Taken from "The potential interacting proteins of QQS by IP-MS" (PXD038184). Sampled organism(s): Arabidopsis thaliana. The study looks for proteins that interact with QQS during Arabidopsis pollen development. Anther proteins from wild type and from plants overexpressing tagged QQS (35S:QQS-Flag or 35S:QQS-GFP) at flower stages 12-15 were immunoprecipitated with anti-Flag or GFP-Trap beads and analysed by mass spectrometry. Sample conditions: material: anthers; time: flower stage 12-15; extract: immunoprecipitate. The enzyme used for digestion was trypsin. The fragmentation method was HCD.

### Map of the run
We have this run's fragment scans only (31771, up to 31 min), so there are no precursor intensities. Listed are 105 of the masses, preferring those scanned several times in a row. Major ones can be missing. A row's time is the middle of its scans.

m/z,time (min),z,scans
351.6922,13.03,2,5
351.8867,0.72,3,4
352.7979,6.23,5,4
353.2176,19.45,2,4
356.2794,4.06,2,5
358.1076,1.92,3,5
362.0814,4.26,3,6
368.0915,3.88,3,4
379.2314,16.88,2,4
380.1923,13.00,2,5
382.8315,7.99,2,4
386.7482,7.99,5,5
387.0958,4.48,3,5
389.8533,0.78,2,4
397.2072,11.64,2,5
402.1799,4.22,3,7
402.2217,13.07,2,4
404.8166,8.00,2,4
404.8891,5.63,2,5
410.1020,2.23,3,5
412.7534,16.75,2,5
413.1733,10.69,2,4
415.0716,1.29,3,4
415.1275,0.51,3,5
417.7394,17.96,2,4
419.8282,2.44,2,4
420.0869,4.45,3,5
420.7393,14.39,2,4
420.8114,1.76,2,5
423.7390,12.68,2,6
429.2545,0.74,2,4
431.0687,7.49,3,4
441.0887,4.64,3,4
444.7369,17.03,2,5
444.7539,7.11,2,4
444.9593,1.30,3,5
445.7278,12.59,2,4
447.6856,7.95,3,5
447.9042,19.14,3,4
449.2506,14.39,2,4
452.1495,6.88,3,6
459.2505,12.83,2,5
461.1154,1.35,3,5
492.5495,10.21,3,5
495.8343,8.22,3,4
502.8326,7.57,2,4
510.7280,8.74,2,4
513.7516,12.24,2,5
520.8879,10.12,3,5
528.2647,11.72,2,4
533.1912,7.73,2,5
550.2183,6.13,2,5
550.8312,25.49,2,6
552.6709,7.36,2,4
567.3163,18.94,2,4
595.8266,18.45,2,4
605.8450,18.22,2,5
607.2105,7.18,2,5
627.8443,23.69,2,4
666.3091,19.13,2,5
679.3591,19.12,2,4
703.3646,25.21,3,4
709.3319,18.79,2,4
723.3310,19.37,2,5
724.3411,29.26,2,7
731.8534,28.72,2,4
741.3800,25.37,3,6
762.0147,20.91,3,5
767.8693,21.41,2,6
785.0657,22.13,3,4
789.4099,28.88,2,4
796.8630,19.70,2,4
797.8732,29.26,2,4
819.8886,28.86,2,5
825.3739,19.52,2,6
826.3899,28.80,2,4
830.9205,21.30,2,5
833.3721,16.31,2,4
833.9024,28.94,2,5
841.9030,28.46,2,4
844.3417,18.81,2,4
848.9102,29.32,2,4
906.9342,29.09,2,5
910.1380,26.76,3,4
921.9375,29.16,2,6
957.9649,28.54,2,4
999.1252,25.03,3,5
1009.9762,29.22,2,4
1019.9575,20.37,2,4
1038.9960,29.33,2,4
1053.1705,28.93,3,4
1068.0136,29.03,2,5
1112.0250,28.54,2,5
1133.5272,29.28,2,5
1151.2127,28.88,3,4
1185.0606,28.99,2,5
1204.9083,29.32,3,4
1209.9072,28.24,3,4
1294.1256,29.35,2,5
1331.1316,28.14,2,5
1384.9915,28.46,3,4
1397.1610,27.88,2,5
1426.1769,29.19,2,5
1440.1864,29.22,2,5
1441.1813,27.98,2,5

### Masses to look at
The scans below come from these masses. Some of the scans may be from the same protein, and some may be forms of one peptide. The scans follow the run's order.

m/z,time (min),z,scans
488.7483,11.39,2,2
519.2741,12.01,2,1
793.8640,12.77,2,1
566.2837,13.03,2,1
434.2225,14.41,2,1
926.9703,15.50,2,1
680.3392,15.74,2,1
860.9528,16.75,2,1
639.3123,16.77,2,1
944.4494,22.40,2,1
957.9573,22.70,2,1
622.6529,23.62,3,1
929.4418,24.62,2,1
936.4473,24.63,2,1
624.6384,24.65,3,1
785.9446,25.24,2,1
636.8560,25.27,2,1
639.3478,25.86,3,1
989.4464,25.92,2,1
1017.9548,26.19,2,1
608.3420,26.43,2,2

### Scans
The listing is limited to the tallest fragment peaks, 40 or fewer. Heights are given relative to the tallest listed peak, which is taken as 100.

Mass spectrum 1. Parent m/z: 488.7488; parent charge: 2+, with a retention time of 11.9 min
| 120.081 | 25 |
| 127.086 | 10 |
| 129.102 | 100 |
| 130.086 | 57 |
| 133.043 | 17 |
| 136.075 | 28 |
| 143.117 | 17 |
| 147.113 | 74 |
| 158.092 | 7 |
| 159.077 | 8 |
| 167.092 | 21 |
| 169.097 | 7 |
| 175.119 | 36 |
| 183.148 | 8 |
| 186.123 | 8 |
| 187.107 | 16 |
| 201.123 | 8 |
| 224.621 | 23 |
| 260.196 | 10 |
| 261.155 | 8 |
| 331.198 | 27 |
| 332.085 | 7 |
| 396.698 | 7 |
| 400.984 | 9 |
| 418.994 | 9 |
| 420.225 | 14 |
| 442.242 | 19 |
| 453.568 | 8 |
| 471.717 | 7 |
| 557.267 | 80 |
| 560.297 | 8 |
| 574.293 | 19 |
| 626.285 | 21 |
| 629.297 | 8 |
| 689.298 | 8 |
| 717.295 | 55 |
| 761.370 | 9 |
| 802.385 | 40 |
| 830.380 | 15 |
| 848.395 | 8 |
Leading candidate: (+57.02)-RLDDC(+57.02)LK
Probability: 40%
Alternatives: RLD(+57.02)DC(+57.02)LK (25%); none of these (35%)
The peaks do not settle the modification site.
Protein: 3-oxoacyl-[acyl-carrier-protein] synthase I, chloroplastic (KAS1, P52410), if the peptide is right
Identified fragments for the first candidate: 147.113 = y1+ | 260.196 = y2+ | 420.225 = y3+ | 442.242 = b3+ | 557.267 = b4+ | 717.295 = b5+ | 830.380 = b6+ | 129.102 = y1-H2O+ | 130.086 = y1-NH3+ | 689.298 = a5+ | 802.385 = a6+ | 133.043 = immonium C(cam)

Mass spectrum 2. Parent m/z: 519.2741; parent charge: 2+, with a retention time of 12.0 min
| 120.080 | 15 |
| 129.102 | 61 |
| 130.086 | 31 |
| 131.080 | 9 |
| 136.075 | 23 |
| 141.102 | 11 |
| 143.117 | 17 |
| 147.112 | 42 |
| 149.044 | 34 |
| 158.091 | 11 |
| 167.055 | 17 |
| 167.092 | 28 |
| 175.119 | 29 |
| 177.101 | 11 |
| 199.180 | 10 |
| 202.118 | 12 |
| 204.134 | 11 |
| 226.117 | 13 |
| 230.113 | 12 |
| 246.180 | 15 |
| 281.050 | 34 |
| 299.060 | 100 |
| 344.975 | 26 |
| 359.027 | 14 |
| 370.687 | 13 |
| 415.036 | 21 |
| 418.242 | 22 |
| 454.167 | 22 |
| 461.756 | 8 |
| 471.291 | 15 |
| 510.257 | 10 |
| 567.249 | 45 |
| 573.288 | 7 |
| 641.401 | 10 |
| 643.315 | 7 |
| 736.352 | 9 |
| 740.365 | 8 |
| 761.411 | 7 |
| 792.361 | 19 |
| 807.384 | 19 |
Leading candidate: unknown

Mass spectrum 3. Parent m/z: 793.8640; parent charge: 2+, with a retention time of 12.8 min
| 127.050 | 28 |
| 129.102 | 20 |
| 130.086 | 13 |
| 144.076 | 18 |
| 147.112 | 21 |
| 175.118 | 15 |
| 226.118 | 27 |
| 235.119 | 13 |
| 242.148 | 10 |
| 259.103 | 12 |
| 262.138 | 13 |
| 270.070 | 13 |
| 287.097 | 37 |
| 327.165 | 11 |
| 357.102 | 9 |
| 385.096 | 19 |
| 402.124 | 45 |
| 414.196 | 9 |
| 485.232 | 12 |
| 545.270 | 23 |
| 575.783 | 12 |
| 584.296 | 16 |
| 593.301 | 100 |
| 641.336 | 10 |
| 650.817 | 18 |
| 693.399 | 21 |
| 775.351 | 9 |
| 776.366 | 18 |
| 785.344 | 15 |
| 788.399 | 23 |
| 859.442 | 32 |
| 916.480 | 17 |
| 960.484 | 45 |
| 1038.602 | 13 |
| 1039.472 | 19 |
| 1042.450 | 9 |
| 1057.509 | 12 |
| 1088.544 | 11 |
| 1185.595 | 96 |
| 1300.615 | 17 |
Leading candidate: ND(+57.02)DPQTASRPWDK
Probability: 40%
Alternatives: (+57.02)-NDDPQTASRPWDK (35%); none of these (25%)
The peaks do not settle the modification site.
Protein: 3-oxoacyl-[acyl-carrier-protein] synthase I, chloroplastic (KAS1, P52410), if the peptide is right
Identified fragments for the first candidate: 147.112 = y1+ | 262.138 = y2+ | 545.270 = y4+ | 788.399 = y6+ | 859.442 = y7+ | 960.484 = y8+ | 1088.544 = y9+ | 1185.595 = y10+ | 593.301 = y10++ | 1300.615 = y11+ | 650.817 = y11++ | 287.097 = b2+ | 402.124 = b3+ | 1042.450 = b9+ | 129.102 = y1-H2O+ | 130.086 = y1-NH3+ | 584.296 = y10-H2O++ | 270.070 = b2-NH3+ | 385.096 = b3-NH3+ | 259.103 = a2+ | 785.344 = p-NH3++ | 226.118 = int. PQ | 327.165 = int. PQT | 485.232 = int. PQTAS | 641.336 = int. PQTASR

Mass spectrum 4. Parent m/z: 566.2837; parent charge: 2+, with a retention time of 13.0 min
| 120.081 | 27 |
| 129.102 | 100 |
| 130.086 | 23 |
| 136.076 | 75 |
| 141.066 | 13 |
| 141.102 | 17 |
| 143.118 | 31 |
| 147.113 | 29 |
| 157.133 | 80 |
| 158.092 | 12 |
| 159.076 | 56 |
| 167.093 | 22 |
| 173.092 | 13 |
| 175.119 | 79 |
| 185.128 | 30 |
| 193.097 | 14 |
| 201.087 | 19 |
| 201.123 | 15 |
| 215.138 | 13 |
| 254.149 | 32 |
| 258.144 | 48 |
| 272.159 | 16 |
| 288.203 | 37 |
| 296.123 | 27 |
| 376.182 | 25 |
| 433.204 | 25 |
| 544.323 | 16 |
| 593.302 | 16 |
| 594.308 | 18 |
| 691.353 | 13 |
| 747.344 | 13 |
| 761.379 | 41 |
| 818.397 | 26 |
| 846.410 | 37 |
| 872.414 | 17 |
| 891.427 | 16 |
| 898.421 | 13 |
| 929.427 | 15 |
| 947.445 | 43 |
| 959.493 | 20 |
Leading candidate: ALESANLGGD(+57.02)K
Probability: 55%
Alternatives: ALE(+57.02)SANLGGDK (20%); none of these (25%)
The peaks do not settle the modification site.
Protein: 3-oxoacyl-[acyl-carrier-protein] synthase I, chloroplastic (KAS1, P52410), if the peptide is right
Identified fragments for the first candidate: 147.113 = y1+ | 376.182 = y3+ | 433.204 = y4+ | 818.397 = y8+ | 947.445 = y9+ | 185.128 = b2+ | 129.102 = y1-H2O+ | 130.086 = y1-NH3+ | 929.427 = y9-H2O+ | 157.133 = a2+

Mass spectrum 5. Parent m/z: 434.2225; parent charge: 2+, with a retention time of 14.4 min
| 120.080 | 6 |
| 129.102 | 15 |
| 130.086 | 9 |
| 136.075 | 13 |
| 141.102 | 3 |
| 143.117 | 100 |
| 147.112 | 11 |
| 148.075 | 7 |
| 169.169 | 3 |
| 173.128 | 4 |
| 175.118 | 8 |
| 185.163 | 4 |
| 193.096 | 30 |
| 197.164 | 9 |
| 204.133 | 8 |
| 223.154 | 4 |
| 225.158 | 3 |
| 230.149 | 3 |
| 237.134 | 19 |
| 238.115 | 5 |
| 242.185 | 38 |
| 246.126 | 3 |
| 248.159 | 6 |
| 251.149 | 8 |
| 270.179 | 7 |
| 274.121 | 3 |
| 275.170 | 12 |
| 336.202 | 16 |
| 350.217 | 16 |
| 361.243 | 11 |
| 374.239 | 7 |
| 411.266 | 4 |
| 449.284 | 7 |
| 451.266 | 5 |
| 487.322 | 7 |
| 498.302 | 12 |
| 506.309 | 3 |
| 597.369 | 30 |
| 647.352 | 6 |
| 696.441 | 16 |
Leading candidate: (+57.02)-YC(+57.02)IVAGK
Probability: 90%
Protein: 3-oxoacyl-[acyl-carrier-protein] synthase I, chloroplastic (KAS1, P52410)
Identified fragments: 147.112 = y1+ | 204.133 = y2+ | 275.170 = y3+ | 374.239 = y4+ | 487.322 = y5+ | 647.352 = y6+ | 129.102 = y1-H2O+ | 130.086 = y1-NH3+ | 193.096 = a1+ | 136.075 = immonium Y

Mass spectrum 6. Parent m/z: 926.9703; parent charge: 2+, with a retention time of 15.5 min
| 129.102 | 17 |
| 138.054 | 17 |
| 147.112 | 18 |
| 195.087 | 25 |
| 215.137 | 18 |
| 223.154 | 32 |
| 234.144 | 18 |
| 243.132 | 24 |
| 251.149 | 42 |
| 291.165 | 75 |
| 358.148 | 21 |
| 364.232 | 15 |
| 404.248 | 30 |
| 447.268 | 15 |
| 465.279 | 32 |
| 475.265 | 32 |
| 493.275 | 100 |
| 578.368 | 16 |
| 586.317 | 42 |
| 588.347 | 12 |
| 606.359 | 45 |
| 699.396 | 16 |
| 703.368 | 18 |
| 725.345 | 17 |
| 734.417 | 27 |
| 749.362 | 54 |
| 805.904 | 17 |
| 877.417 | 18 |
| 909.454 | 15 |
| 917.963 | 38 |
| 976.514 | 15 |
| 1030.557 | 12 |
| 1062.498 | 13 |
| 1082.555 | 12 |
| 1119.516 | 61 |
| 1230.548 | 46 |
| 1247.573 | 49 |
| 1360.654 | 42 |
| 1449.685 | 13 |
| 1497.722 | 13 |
Leading candidate: EILHIQGGQC(+71.04)GNQIGSK
Probability: 90%
Protein: Tubulin beta-7 chain (TUBB7, P29515) (or a close relative)
Identified fragments: 147.112 = y1+ | 234.144 = y2+ | 291.165 = y3+ | 404.248 = y4+ | 703.368 = y7+ | 877.417 = y8+ | 1062.498 = y10+ | 1119.516 = y11+ | 1247.573 = y12+ | 1360.654 = y13+ | 1497.722 = y14+ | 749.362 = y14++ | 805.904 = y15++ | 243.132 = b2+ | 493.275 = b4+ | 606.359 = b5+ | 734.417 = b6+ | 976.514 = b9+ | 1449.685 = b13+ | 725.345 = b13++ | 129.102 = y1-H2O+ | 1230.548 = y12-NH3+ | 475.265 = b4-H2O+ | 588.347 = b5-H2O+ | 215.137 = a2+ | 465.279 = a4+ | 917.963 = p-H2O++ | 223.154 = int. LH-CO | 251.149 = int. LH | 364.232 = int. ILH

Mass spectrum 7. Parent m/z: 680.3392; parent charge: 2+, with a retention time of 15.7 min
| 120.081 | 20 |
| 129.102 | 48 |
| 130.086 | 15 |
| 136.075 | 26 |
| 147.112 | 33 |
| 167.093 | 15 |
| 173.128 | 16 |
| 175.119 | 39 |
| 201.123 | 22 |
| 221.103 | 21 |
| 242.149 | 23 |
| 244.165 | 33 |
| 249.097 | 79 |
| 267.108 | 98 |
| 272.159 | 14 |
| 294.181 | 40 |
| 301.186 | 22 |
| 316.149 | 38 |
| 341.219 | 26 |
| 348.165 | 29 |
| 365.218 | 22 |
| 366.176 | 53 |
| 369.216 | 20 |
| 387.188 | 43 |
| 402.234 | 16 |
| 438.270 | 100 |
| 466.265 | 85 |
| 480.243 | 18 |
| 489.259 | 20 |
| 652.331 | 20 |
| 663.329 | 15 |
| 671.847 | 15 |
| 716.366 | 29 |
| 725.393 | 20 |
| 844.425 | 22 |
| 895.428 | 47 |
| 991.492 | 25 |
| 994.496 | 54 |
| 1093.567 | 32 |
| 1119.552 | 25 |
Leading candidate: EHVVGWYSTGPK
Probability: 99%
Protein: 26S proteasome non-ATPase regulatory subunit 7 homolog A (RPN8A, O24412)
Identified fragments: 147.112 = y1+ | 244.165 = y2+ | 301.186 = y3+ | 402.234 = y4+ | 652.331 = y6+ | 895.428 = y8+ | 994.496 = y9+ | 1093.567 = y10+ | 267.108 = b2+ | 366.176 = b3+ | 129.102 = y1-H2O+ | 130.086 = y1-NH3+ | 249.097 = b2-H2O+ | 348.165 = b3-H2O+ | 136.075 = immonium Y

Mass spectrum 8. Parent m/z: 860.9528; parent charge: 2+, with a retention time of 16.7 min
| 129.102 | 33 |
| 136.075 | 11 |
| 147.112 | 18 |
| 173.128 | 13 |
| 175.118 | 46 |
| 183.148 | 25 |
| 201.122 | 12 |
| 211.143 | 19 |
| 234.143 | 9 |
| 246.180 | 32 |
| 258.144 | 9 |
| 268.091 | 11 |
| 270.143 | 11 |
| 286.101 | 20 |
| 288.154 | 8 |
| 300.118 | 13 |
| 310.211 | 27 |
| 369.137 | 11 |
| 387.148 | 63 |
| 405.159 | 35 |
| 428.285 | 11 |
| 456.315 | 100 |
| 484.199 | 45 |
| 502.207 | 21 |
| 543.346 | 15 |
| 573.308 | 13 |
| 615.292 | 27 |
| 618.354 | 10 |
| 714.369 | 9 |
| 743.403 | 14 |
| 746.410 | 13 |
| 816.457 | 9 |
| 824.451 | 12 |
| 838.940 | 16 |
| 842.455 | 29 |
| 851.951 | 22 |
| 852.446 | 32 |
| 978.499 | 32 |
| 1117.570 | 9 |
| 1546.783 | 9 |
Leading candidate: SLSIE(+57.02)RPTYTNLNR
Probability: 40%
Alternatives: none of these (60%)
Protein: Tubulin alpha-2 chain (TUBA2, B9DGT7), if the peptide is right
Identified fragments: 175.118 = y1+ | 978.499 = y8+ | 201.122 = b2+ | 288.154 = b3+ | 743.403 = b6+ | 1546.783 = b13+ | 1117.570 = y9-NH3+ | 270.143 = b3-H2O+ | 173.128 = a2+ | 851.951 = p-H2O++ | 852.446 = p-NH3++ | 136.075 = immonium Y

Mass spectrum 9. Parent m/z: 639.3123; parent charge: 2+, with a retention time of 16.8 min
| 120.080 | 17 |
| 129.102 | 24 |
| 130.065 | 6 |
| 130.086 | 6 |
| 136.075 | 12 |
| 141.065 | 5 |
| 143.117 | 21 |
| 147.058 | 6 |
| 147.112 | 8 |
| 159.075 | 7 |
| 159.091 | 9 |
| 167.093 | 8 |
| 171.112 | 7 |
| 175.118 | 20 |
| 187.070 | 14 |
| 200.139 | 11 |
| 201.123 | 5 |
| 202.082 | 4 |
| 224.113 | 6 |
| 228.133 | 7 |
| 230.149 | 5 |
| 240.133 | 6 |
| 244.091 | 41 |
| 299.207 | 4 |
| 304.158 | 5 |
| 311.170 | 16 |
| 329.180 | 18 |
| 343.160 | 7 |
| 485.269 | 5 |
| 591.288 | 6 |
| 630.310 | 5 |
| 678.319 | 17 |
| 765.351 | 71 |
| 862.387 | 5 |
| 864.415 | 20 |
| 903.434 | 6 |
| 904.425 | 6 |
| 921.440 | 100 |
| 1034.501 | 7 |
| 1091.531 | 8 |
Leading candidate: ADGLGVSSC(+71.04)IER
Probability: 75%
Alternatives: none of these (25%)
Protein: 3-oxoacyl-[acyl-carrier-protein] synthase I, chloroplastic (KAS1, P52410), if the peptide is right
Identified fragments: 175.118 = y1+ | 304.158 = y2+ | 591.288 = y4+ | 678.319 = y5+ | 765.351 = y6+ | 864.415 = y7+ | 921.440 = y8+ | 1091.531 = y10+ | 187.070 = b2+ | 244.091 = b3+ | 903.434 = y8-H2O+ | 159.075 = a2+ | 630.310 = p-H2O++ | 143.117 = int. GL-CO | 171.112 = int. GL | 228.133 = int. GLG | 343.160 = int. DGLG

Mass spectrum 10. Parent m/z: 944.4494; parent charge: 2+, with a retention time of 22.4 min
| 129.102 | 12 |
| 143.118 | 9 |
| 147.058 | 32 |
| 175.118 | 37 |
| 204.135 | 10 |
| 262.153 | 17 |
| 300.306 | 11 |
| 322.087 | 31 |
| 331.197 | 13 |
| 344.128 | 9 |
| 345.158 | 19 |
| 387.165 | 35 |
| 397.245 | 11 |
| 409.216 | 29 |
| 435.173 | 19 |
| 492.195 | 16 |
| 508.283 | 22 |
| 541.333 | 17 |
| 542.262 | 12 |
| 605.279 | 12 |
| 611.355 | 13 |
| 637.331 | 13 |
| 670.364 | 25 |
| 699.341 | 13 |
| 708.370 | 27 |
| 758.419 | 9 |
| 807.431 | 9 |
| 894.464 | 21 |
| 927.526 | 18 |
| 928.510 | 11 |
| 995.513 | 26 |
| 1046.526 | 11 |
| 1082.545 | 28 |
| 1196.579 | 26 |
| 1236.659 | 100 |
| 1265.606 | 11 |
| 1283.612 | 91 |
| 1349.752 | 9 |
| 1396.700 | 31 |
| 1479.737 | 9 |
Leading candidate: AVC(+71.04)M(+15.99)ISNSTSVAEVFSR
Probability: 70%
Alternatives: none of these (30%)
Protein: Tubulin alpha-2 chain (TUBA2, B9DGT7) (or a close relative), if the peptide is right
Identified fragments: 175.118 = y1+ | 262.153 = y2+ | 409.216 = y3+ | 508.283 = y4+ | 637.331 = y5+ | 708.370 = y6+ | 807.431 = y7+ | 894.464 = y8+ | 995.513 = y9+ | 1082.545 = y10+ | 1196.579 = y11+ | 1283.612 = y12+ | 1396.700 = y13+ | 345.158 = b3+ | 492.195 = b4+ | 605.279 = b5+ | 1265.606 = y12-H2O+ | 1479.737 = y14-CH4SO+ | 143.118 = a2+ | 322.087 = int. C(+71.04)M(+15.99) | 435.173 = int. C(+71.04)M(+15.99)I

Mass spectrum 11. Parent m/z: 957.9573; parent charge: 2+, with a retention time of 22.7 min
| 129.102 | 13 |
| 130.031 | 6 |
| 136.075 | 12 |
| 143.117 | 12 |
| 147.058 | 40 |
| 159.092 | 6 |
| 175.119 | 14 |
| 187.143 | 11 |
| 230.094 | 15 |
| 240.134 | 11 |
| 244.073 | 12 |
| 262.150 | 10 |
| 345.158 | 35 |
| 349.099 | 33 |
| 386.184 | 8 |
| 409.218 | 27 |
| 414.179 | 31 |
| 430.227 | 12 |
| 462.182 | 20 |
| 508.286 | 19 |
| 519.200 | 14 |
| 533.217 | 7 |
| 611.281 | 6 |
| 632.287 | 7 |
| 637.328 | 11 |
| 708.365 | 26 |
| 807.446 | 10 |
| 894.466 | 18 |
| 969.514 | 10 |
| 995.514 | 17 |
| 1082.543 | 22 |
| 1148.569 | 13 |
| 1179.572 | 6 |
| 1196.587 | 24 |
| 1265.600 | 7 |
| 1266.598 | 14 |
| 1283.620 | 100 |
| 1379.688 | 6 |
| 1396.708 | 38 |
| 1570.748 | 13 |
Leading candidate: (+57.02)-AVC(+57.02)MISNSTSVAEVFSR
Probability: 65%
Alternatives: AVC(+57.02)M(+57.02)ISNSTSVAEVFSR (5%); none of these (30%)
The peaks do not settle the modification site.
Protein: Tubulin alpha-2 chain (TUBA2, B9DGT7) (or a close relative), if the peptide is right
Identified fragments for the first candidate: 175.119 = y1+ | 262.150 = y2+ | 409.218 = y3+ | 508.286 = y4+ | 637.328 = y5+ | 708.365 = y6+ | 894.466 = y8+ | 995.514 = y9+ | 1082.543 = y10+ | 1196.587 = y11+ | 1283.620 = y12+ | 1396.708 = y13+ | 519.200 = b4+ | 632.287 = b5+ | 1265.600 = y12-H2O+ | 1266.598 = y12-NH3+ | 1379.688 = y13-NH3+

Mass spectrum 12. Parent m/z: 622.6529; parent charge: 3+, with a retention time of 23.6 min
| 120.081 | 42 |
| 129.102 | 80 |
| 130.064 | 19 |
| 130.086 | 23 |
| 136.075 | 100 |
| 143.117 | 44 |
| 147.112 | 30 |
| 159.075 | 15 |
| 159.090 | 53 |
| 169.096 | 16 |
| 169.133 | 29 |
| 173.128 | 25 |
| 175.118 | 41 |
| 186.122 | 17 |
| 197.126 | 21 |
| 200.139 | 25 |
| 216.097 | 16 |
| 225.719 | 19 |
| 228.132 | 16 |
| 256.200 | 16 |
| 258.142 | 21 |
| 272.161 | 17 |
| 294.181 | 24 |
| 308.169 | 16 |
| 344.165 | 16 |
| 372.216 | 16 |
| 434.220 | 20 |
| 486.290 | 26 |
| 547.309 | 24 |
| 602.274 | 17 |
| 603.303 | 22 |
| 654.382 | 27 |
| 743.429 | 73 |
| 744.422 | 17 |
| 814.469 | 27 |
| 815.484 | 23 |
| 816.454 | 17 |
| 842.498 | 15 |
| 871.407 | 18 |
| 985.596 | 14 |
Leading candidate: IH(+57.02)FM(+15.99)LSSYAPVISAEK
Probability: 25%
Alternatives: (+57.02)-IHFM(+15.99)LSSYAPVISAEK (15%); none of these (60%)
The peaks do not settle the modification site.
Protein: Tubulin alpha-2 chain (TUBA2, B9DGT7) (or a close relative), if the peptide is right
Identified fragments for the first candidate: 147.112 = y1+ | 434.220 = y4+ | 547.309 = y5+ | 743.429 = y7+ | 372.216 = y7++ | 814.469 = y8+ | 308.169 = b2+ | 602.274 = b4+ | 129.102 = y1-H2O+ | 130.086 = y1-NH3+ | 258.142 = y2-H2O+ | 871.407 = b7-H2O+ | 272.161 = int. ISA | 120.081 = immonium F | 136.075 = immonium Y

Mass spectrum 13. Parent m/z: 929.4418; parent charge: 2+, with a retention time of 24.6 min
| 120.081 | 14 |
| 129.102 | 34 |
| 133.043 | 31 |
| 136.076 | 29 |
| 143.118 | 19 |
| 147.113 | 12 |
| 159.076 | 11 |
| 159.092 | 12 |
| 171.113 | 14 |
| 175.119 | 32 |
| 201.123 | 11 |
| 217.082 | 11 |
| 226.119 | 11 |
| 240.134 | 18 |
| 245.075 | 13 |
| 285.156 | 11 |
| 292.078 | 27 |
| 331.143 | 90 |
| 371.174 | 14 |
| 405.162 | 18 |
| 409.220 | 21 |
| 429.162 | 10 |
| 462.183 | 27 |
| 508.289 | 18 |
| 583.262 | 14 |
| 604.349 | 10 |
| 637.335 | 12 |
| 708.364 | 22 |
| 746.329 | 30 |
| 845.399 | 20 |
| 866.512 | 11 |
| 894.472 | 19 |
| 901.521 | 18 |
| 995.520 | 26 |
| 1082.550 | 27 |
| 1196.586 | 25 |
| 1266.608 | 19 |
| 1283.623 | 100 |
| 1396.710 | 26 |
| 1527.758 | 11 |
Leading candidate: AVC(+57.02)MISNSTSVAEVFSR
Probability: 99%
Protein: Tubulin alpha-2 chain (TUBA2, B9DGT7) (or a close relative)
Identified fragments: 175.119 = y1+ | 409.220 = y3+ | 508.289 = y4+ | 637.335 = y5+ | 708.364 = y6+ | 894.472 = y8+ | 995.520 = y9+ | 1082.550 = y10+ | 1196.586 = y11+ | 1283.623 = y12+ | 1396.710 = y13+ | 1527.758 = y14+ | 171.113 = b2+ | 331.143 = b3+ | 462.183 = b4+ | 1266.608 = y12-NH3+ | 143.118 = a2+ | 201.123 = int. IS | 292.078 = int. C(+57.02)M | 405.162 = int. C(+57.02)MI | 120.081 = immonium F | 133.043 = immonium C(cam)

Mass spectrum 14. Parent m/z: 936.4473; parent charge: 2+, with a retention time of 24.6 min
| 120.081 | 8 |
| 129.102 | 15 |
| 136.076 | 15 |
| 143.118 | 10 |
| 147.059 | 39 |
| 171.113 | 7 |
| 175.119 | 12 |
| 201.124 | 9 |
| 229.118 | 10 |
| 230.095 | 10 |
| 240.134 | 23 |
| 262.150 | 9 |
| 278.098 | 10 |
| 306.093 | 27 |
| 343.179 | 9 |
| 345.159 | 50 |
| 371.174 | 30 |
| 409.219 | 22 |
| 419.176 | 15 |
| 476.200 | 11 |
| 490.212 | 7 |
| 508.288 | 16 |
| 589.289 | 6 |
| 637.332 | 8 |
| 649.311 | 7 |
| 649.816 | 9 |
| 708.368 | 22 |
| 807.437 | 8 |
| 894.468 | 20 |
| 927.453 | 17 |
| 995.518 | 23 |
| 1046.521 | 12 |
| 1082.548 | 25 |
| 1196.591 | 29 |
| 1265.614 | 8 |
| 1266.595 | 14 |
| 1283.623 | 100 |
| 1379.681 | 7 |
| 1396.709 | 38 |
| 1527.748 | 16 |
Relative to scan 13, this peptide measures about 14.01 Da heavier. Recurring here: that scan's y6+, y8+, y9+, y10+, y11+, y12+, y13+ and y14+. Moved by the same mass: that scan's b3+ to 345.159, b4+ to 476.200.
Leading candidate: AVC(+71.04)MISNSTSVAEVFSR
Probability: 90%
Protein: Tubulin alpha-2 chain (TUBA2, B9DGT7) (or a close relative)
Identified fragments: 175.119 = y1+ | 262.150 = y2+ | 409.219 = y3+ | 508.288 = y4+ | 637.332 = y5+ | 708.368 = y6+ | 807.437 = y7+ | 894.468 = y8+ | 995.518 = y9+ | 1082.548 = y10+ | 1196.591 = y11+ | 1283.623 = y12+ | 1396.709 = y13+ | 1527.748 = y14+ | 171.113 = b2+ | 345.159 = b3+ | 476.200 = b4+ | 589.289 = b5+ | 1265.614 = y12-H2O+ | 1266.595 = y12-NH3+ | 1379.681 = y13-NH3+ | 143.118 = a2+ | 927.453 = p-H2O++ | 201.124 = int. IS | 229.118 = int. EV | 278.098 = int. C(+71.04)M-CO | 306.093 = int. C(+71.04)M | 419.176 = int. C(+71.04)MI | 120.081 = immonium F

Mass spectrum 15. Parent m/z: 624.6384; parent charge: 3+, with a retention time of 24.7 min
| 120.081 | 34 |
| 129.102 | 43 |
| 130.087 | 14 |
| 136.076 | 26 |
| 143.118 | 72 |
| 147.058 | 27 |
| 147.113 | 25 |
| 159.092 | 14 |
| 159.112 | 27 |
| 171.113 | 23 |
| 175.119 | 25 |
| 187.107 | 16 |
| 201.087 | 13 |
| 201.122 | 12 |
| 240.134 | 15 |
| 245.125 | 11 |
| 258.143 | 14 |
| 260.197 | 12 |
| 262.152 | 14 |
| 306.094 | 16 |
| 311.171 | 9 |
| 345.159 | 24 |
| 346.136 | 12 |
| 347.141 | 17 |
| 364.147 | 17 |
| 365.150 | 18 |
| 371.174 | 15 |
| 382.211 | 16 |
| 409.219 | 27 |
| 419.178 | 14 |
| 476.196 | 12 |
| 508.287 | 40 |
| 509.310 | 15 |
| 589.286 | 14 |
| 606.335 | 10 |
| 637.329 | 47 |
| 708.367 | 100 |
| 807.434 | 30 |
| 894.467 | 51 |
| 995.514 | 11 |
The same neutral mass as scan 14, in a different charge state and at about the same time. The peaks in common include that scan's y2+, y3+, y4+, y5+, y6+, y7+, y8+ and y9+.
Leading candidate: AVC(+71.04)MISNSTSVAEVFSR
Probability: 90%
Protein: Tubulin alpha-2 chain (TUBA2, B9DGT7) (or a close relative)
Identified fragments: 175.119 = y1+ | 262.152 = y2+ | 409.219 = y3+ | 508.287 = y4+ | 637.329 = y5+ | 708.367 = y6+ | 807.434 = y7+ | 894.467 = y8+ | 995.514 = y9+ | 171.113 = b2+ | 345.159 = b3+ | 476.196 = b4+ | 589.286 = b5+ | 245.125 = y2-NH3+ | 143.118 = a2+ | 159.112 = int. SV-CO | 187.107 = int. SV | 201.087 = int. AE | 201.122 = int. IS | 240.134 = int. SVA-H2O | 258.143 = int. SVA | 306.094 = int. C(+71.04)M | 419.178 = int. C(+71.04)MI | 120.081 = immonium F

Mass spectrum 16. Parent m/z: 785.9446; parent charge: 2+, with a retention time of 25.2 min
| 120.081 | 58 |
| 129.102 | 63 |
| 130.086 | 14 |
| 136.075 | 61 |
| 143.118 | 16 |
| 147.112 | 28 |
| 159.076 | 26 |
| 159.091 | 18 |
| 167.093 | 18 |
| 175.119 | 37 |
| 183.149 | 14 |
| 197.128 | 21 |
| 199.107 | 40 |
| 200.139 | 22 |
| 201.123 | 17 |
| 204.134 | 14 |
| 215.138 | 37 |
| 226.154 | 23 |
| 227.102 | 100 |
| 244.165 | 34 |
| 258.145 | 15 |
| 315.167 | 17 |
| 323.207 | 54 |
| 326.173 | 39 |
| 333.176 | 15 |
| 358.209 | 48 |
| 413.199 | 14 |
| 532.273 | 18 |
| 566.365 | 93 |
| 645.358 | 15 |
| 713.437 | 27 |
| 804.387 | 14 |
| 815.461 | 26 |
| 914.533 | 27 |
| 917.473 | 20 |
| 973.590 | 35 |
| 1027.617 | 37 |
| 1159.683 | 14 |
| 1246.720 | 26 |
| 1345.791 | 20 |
Leading candidate: GTGQTVIVAVLAQGEK
Probability: 99%
Protein: Large ribosomal subunit protein uL1c (RPL1, Q9LY66)
Identified fragments: 147.112 = y1+ | 333.176 = y3+ | 532.273 = y5+ | 645.358 = y6+ | 815.461 = y8+ | 914.533 = y9+ | 1027.617 = y10+ | 159.076 = b2+ | 129.102 = y1-H2O+ | 130.086 = y1-NH3+ | 258.145 = y2-H2O+ | 315.167 = y3-H2O+

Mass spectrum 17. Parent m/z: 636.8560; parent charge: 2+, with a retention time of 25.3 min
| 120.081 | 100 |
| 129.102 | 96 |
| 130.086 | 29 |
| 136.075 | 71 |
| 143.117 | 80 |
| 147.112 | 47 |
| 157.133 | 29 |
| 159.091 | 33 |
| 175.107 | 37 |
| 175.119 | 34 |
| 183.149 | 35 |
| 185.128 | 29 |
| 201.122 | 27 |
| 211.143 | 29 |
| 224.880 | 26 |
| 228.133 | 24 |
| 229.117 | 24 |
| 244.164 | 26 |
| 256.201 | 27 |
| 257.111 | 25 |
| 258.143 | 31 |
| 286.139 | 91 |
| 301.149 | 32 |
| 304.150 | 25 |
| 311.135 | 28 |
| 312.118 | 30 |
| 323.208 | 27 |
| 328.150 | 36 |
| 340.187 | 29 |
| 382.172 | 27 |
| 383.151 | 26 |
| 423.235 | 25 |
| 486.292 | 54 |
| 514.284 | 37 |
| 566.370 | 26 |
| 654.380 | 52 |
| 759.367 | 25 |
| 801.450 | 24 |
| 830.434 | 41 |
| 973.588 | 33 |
Leading candidate: LAE(+57.02)ISDLVDLK
Probability: 15%
Alternatives: LAEISD(+57.02)LVDLK (10%); LAEISDLVD(+57.02)LK (10%); none of these (65%)
The peaks do not settle the modification site.
Protein: NAD(P)-binding Rossmann-fold superfamily protein (At3g20790, A0A384L043), if the peptide is right
Identified fragments for the first candidate: 147.112 = y1+ | 185.128 = b2+ | 129.102 = y1-H2O+ | 130.086 = y1-NH3+ | 157.133 = a2+

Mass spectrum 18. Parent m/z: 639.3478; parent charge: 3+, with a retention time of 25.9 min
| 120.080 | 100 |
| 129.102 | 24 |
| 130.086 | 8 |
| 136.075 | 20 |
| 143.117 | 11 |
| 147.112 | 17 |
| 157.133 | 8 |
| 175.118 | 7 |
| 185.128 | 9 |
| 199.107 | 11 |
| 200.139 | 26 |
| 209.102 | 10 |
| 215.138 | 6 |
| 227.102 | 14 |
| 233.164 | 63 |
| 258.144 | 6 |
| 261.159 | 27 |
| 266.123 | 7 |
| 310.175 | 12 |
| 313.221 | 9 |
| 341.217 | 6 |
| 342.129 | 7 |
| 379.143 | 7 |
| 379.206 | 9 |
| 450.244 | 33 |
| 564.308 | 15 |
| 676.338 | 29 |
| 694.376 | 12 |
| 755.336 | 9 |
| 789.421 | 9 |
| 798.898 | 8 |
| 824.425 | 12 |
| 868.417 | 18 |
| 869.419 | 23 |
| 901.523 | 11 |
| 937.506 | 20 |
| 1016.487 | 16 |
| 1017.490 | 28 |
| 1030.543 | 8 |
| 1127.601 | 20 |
Leading candidate: AHGLAPEIPEDLYHLIK
Probability: 99%
Protein: Small ribosomal subunit protein uS15z (RPS13A, P59223) (or a close relative)
Identified fragments: 147.112 = y1+ | 1030.543 = y8+ | 1127.601 = y9+ | 564.308 = y9++ | 209.102 = b2+ | 266.123 = b3+ | 379.206 = b4+ | 450.244 = b5+ | 676.338 = b7+ | 789.421 = b8+ | 129.102 = y1-H2O+ | 130.086 = y1-NH3+ | 342.129 = int. PED | 755.336 = int. PEDLYH | 136.075 = immonium Y

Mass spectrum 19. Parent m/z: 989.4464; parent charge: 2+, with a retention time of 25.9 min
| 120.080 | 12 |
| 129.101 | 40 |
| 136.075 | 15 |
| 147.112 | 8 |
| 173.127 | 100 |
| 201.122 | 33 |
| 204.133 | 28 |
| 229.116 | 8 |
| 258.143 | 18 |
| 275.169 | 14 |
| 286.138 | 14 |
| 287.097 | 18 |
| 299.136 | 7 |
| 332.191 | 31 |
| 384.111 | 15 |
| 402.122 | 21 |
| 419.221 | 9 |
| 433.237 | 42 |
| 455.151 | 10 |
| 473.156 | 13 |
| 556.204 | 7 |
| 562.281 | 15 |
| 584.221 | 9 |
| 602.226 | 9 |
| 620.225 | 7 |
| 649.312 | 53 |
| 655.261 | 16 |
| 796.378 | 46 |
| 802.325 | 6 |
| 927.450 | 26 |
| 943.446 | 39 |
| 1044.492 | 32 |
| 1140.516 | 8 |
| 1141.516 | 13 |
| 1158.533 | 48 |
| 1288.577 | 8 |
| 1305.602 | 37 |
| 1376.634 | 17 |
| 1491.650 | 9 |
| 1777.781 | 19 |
Leading candidate: TVGGGDDAFNTFFSETGAGK
Probability: 99%
Protein: Tubulin alpha-2 chain (TUBA2, B9DGT7) (or a close relative)
Identified fragments: 147.112 = y1+ | 204.133 = y2+ | 275.169 = y3+ | 332.191 = y4+ | 433.237 = y5+ | 562.281 = y6+ | 649.312 = y7+ | 796.378 = y8+ | 943.446 = y9+ | 1044.492 = y10+ | 1158.533 = y11+ | 1305.602 = y12+ | 1376.634 = y13+ | 201.122 = b2+ | 258.143 = b3+ | 129.101 = y1-H2O+ | 1140.516 = y11-H2O+ | 1141.516 = y11-NH3+ | 1288.577 = y12-NH3+ | 655.261 = b8-H2O+ | 802.325 = b9-H2O+ | 173.127 = a2+ | 287.097 = int. GGGD | 120.080 = immonium F

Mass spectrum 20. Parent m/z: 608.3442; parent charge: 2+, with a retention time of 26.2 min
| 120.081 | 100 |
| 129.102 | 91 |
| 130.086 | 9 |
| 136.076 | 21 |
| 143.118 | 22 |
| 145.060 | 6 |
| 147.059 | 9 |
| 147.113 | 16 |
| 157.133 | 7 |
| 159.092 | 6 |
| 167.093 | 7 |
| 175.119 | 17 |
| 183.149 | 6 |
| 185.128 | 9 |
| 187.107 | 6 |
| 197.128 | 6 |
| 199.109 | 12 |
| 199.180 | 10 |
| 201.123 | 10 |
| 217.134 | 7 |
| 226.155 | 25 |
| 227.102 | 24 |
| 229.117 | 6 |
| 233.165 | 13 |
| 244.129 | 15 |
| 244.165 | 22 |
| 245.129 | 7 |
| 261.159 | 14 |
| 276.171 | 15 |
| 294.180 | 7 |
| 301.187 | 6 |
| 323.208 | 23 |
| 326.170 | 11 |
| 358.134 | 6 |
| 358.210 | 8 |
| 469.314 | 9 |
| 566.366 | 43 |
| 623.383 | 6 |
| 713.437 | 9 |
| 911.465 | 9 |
Leading candidate: LAEISDLVDLK
Probability: 60%
Alternatives: none of these (40%)
Protein: NAD(P)-binding Rossmann-fold superfamily protein (At3g20790, A0A384L043), if the peptide is right
Identified fragments: 147.113 = y1+ | 185.128 = b2+ | 129.102 = y1-H2O+ | 130.086 = y1-NH3+ | 157.133 = a2+

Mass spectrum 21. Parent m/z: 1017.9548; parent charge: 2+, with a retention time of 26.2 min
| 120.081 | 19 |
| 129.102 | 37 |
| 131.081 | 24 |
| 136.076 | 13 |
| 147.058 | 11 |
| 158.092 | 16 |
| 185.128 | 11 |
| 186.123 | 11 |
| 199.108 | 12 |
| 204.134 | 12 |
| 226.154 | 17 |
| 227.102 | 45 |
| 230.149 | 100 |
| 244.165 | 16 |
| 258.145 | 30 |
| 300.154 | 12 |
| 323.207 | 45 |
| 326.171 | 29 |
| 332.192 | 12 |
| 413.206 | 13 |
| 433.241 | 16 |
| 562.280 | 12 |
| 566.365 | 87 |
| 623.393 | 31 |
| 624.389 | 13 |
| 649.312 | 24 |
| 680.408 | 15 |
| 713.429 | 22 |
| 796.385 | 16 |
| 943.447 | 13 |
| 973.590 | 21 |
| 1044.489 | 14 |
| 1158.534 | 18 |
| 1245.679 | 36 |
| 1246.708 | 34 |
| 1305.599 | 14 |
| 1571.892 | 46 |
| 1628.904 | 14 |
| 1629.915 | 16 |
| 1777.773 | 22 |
Leading candidate: (+57.02)-TVGGGDDAFNTFFSETGAGK
Probability: 35%
Alternatives: TVGGGDD(+57.02)AFNTFFSETGAGK (15%); TVGGGD(+57.02)DAFNTFFSETGAGK (10%); none of these (40%)
The peaks do not settle the modification site.
Protein: Tubulin alpha-2 chain (TUBA2, B9DGT7) (or a close relative), if the peptide is right
Identified fragments for the first candidate: 204.134 = y2+ | 332.192 = y4+ | 433.241 = y5+ | 562.280 = y6+ | 649.312 = y7+ | 796.385 = y8+ | 943.447 = y9+ | 1044.489 = y10+ | 1158.534 = y11+ | 1305.599 = y12+ | 1777.773 = y18+ | 258.145 = b2+ | 129.102 = y1-H2O+ | 186.123 = y2-H2O+ | 131.081 = a1+ | 230.149 = a2+ | 120.081 = immonium F

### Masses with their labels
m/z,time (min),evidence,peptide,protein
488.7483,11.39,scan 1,(+57.02)-RLDDC(+57.02)LK (only a guess),"KAS1, if the peptide is right"
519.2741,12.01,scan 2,no label,-
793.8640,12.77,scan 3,ND(+57.02)DPQTASRPWDK (only a guess),"KAS1, if the peptide is right"
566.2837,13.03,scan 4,ALESANLGGD(+57.02)K (uncertain),"KAS1, if the peptide is right"
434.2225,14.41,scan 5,(+57.02)-YC(+57.02)IVAGK,KAS1
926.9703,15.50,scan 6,EILHIQGGQC(+71.04)GNQIGSK,TUBB7 (or a close relative)
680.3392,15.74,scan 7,EHVVGWYSTGPK,RPN8A
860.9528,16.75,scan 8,SLSIE(+57.02)RPTYTNLNR (only a guess),"TUBA2, if the peptide is right"
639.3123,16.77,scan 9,ADGLGVSSC(+71.04)IER (uncertain),"KAS1, if the peptide is right"
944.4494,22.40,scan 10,AVC(+71.04)M(+15.99)ISNSTSVAEVFSR (uncertain),"TUBA2 (or a close relative), if the peptide is right"
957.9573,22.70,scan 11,(+57.02)-AVC(+57.02)MISNSTSVAEVFSR (uncertain),"TUBA2 (or a close relative), if the peptide is right"
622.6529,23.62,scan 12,IH(+57.02)FM(+15.99)LSSYAPVISAEK (only a guess),"TUBA2 (or a close relative), if the peptide is right"
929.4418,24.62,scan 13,AVC(+57.02)MISNSTSVAEVFSR,TUBA2 (or a close relative)
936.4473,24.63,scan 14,AVC(+71.04)MISNSTSVAEVFSR,TUBA2 (or a close relative)
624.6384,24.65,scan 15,AVC(+71.04)MISNSTSVAEVFSR,TUBA2 (or a close relative)
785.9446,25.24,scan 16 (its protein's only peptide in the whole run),GTGQTVIVAVLAQGEK,RPL1 (rests on one peptide)
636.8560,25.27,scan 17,LAE(+57.02)ISDLVDLK (only a guess),"NAD(P)-binding Rossmann-fold superfamily protein (A0A384L043), if the peptide is right"
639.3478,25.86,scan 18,AHGLAPEIPEDLYHLIK,RPS13A (or a close relative)
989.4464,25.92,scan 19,TVGGGDDAFNTFFSETGAGK,TUBA2 (or a close relative)
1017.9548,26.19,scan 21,(+57.02)-TVGGGDDAFNTFFSETGAGK (only a guess),"TUBA2 (or a close relative), if the peptide is right"
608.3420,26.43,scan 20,LAEISDLVDLK (uncertain),"NAD(P)-binding Rossmann-fold superfamily protein (A0A384L043), if the peptide is right"

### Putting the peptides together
- Scans 13, 14, 15 and 19: 2 peptides of Tubulin alpha-2 chain (TUBA2, B9DGT7). These scans cover residues 41-60 and 374-390 of its 450 residues. Each could also come from a close relative. Scans 8, 10, 11, 12 and 21 may belong here too.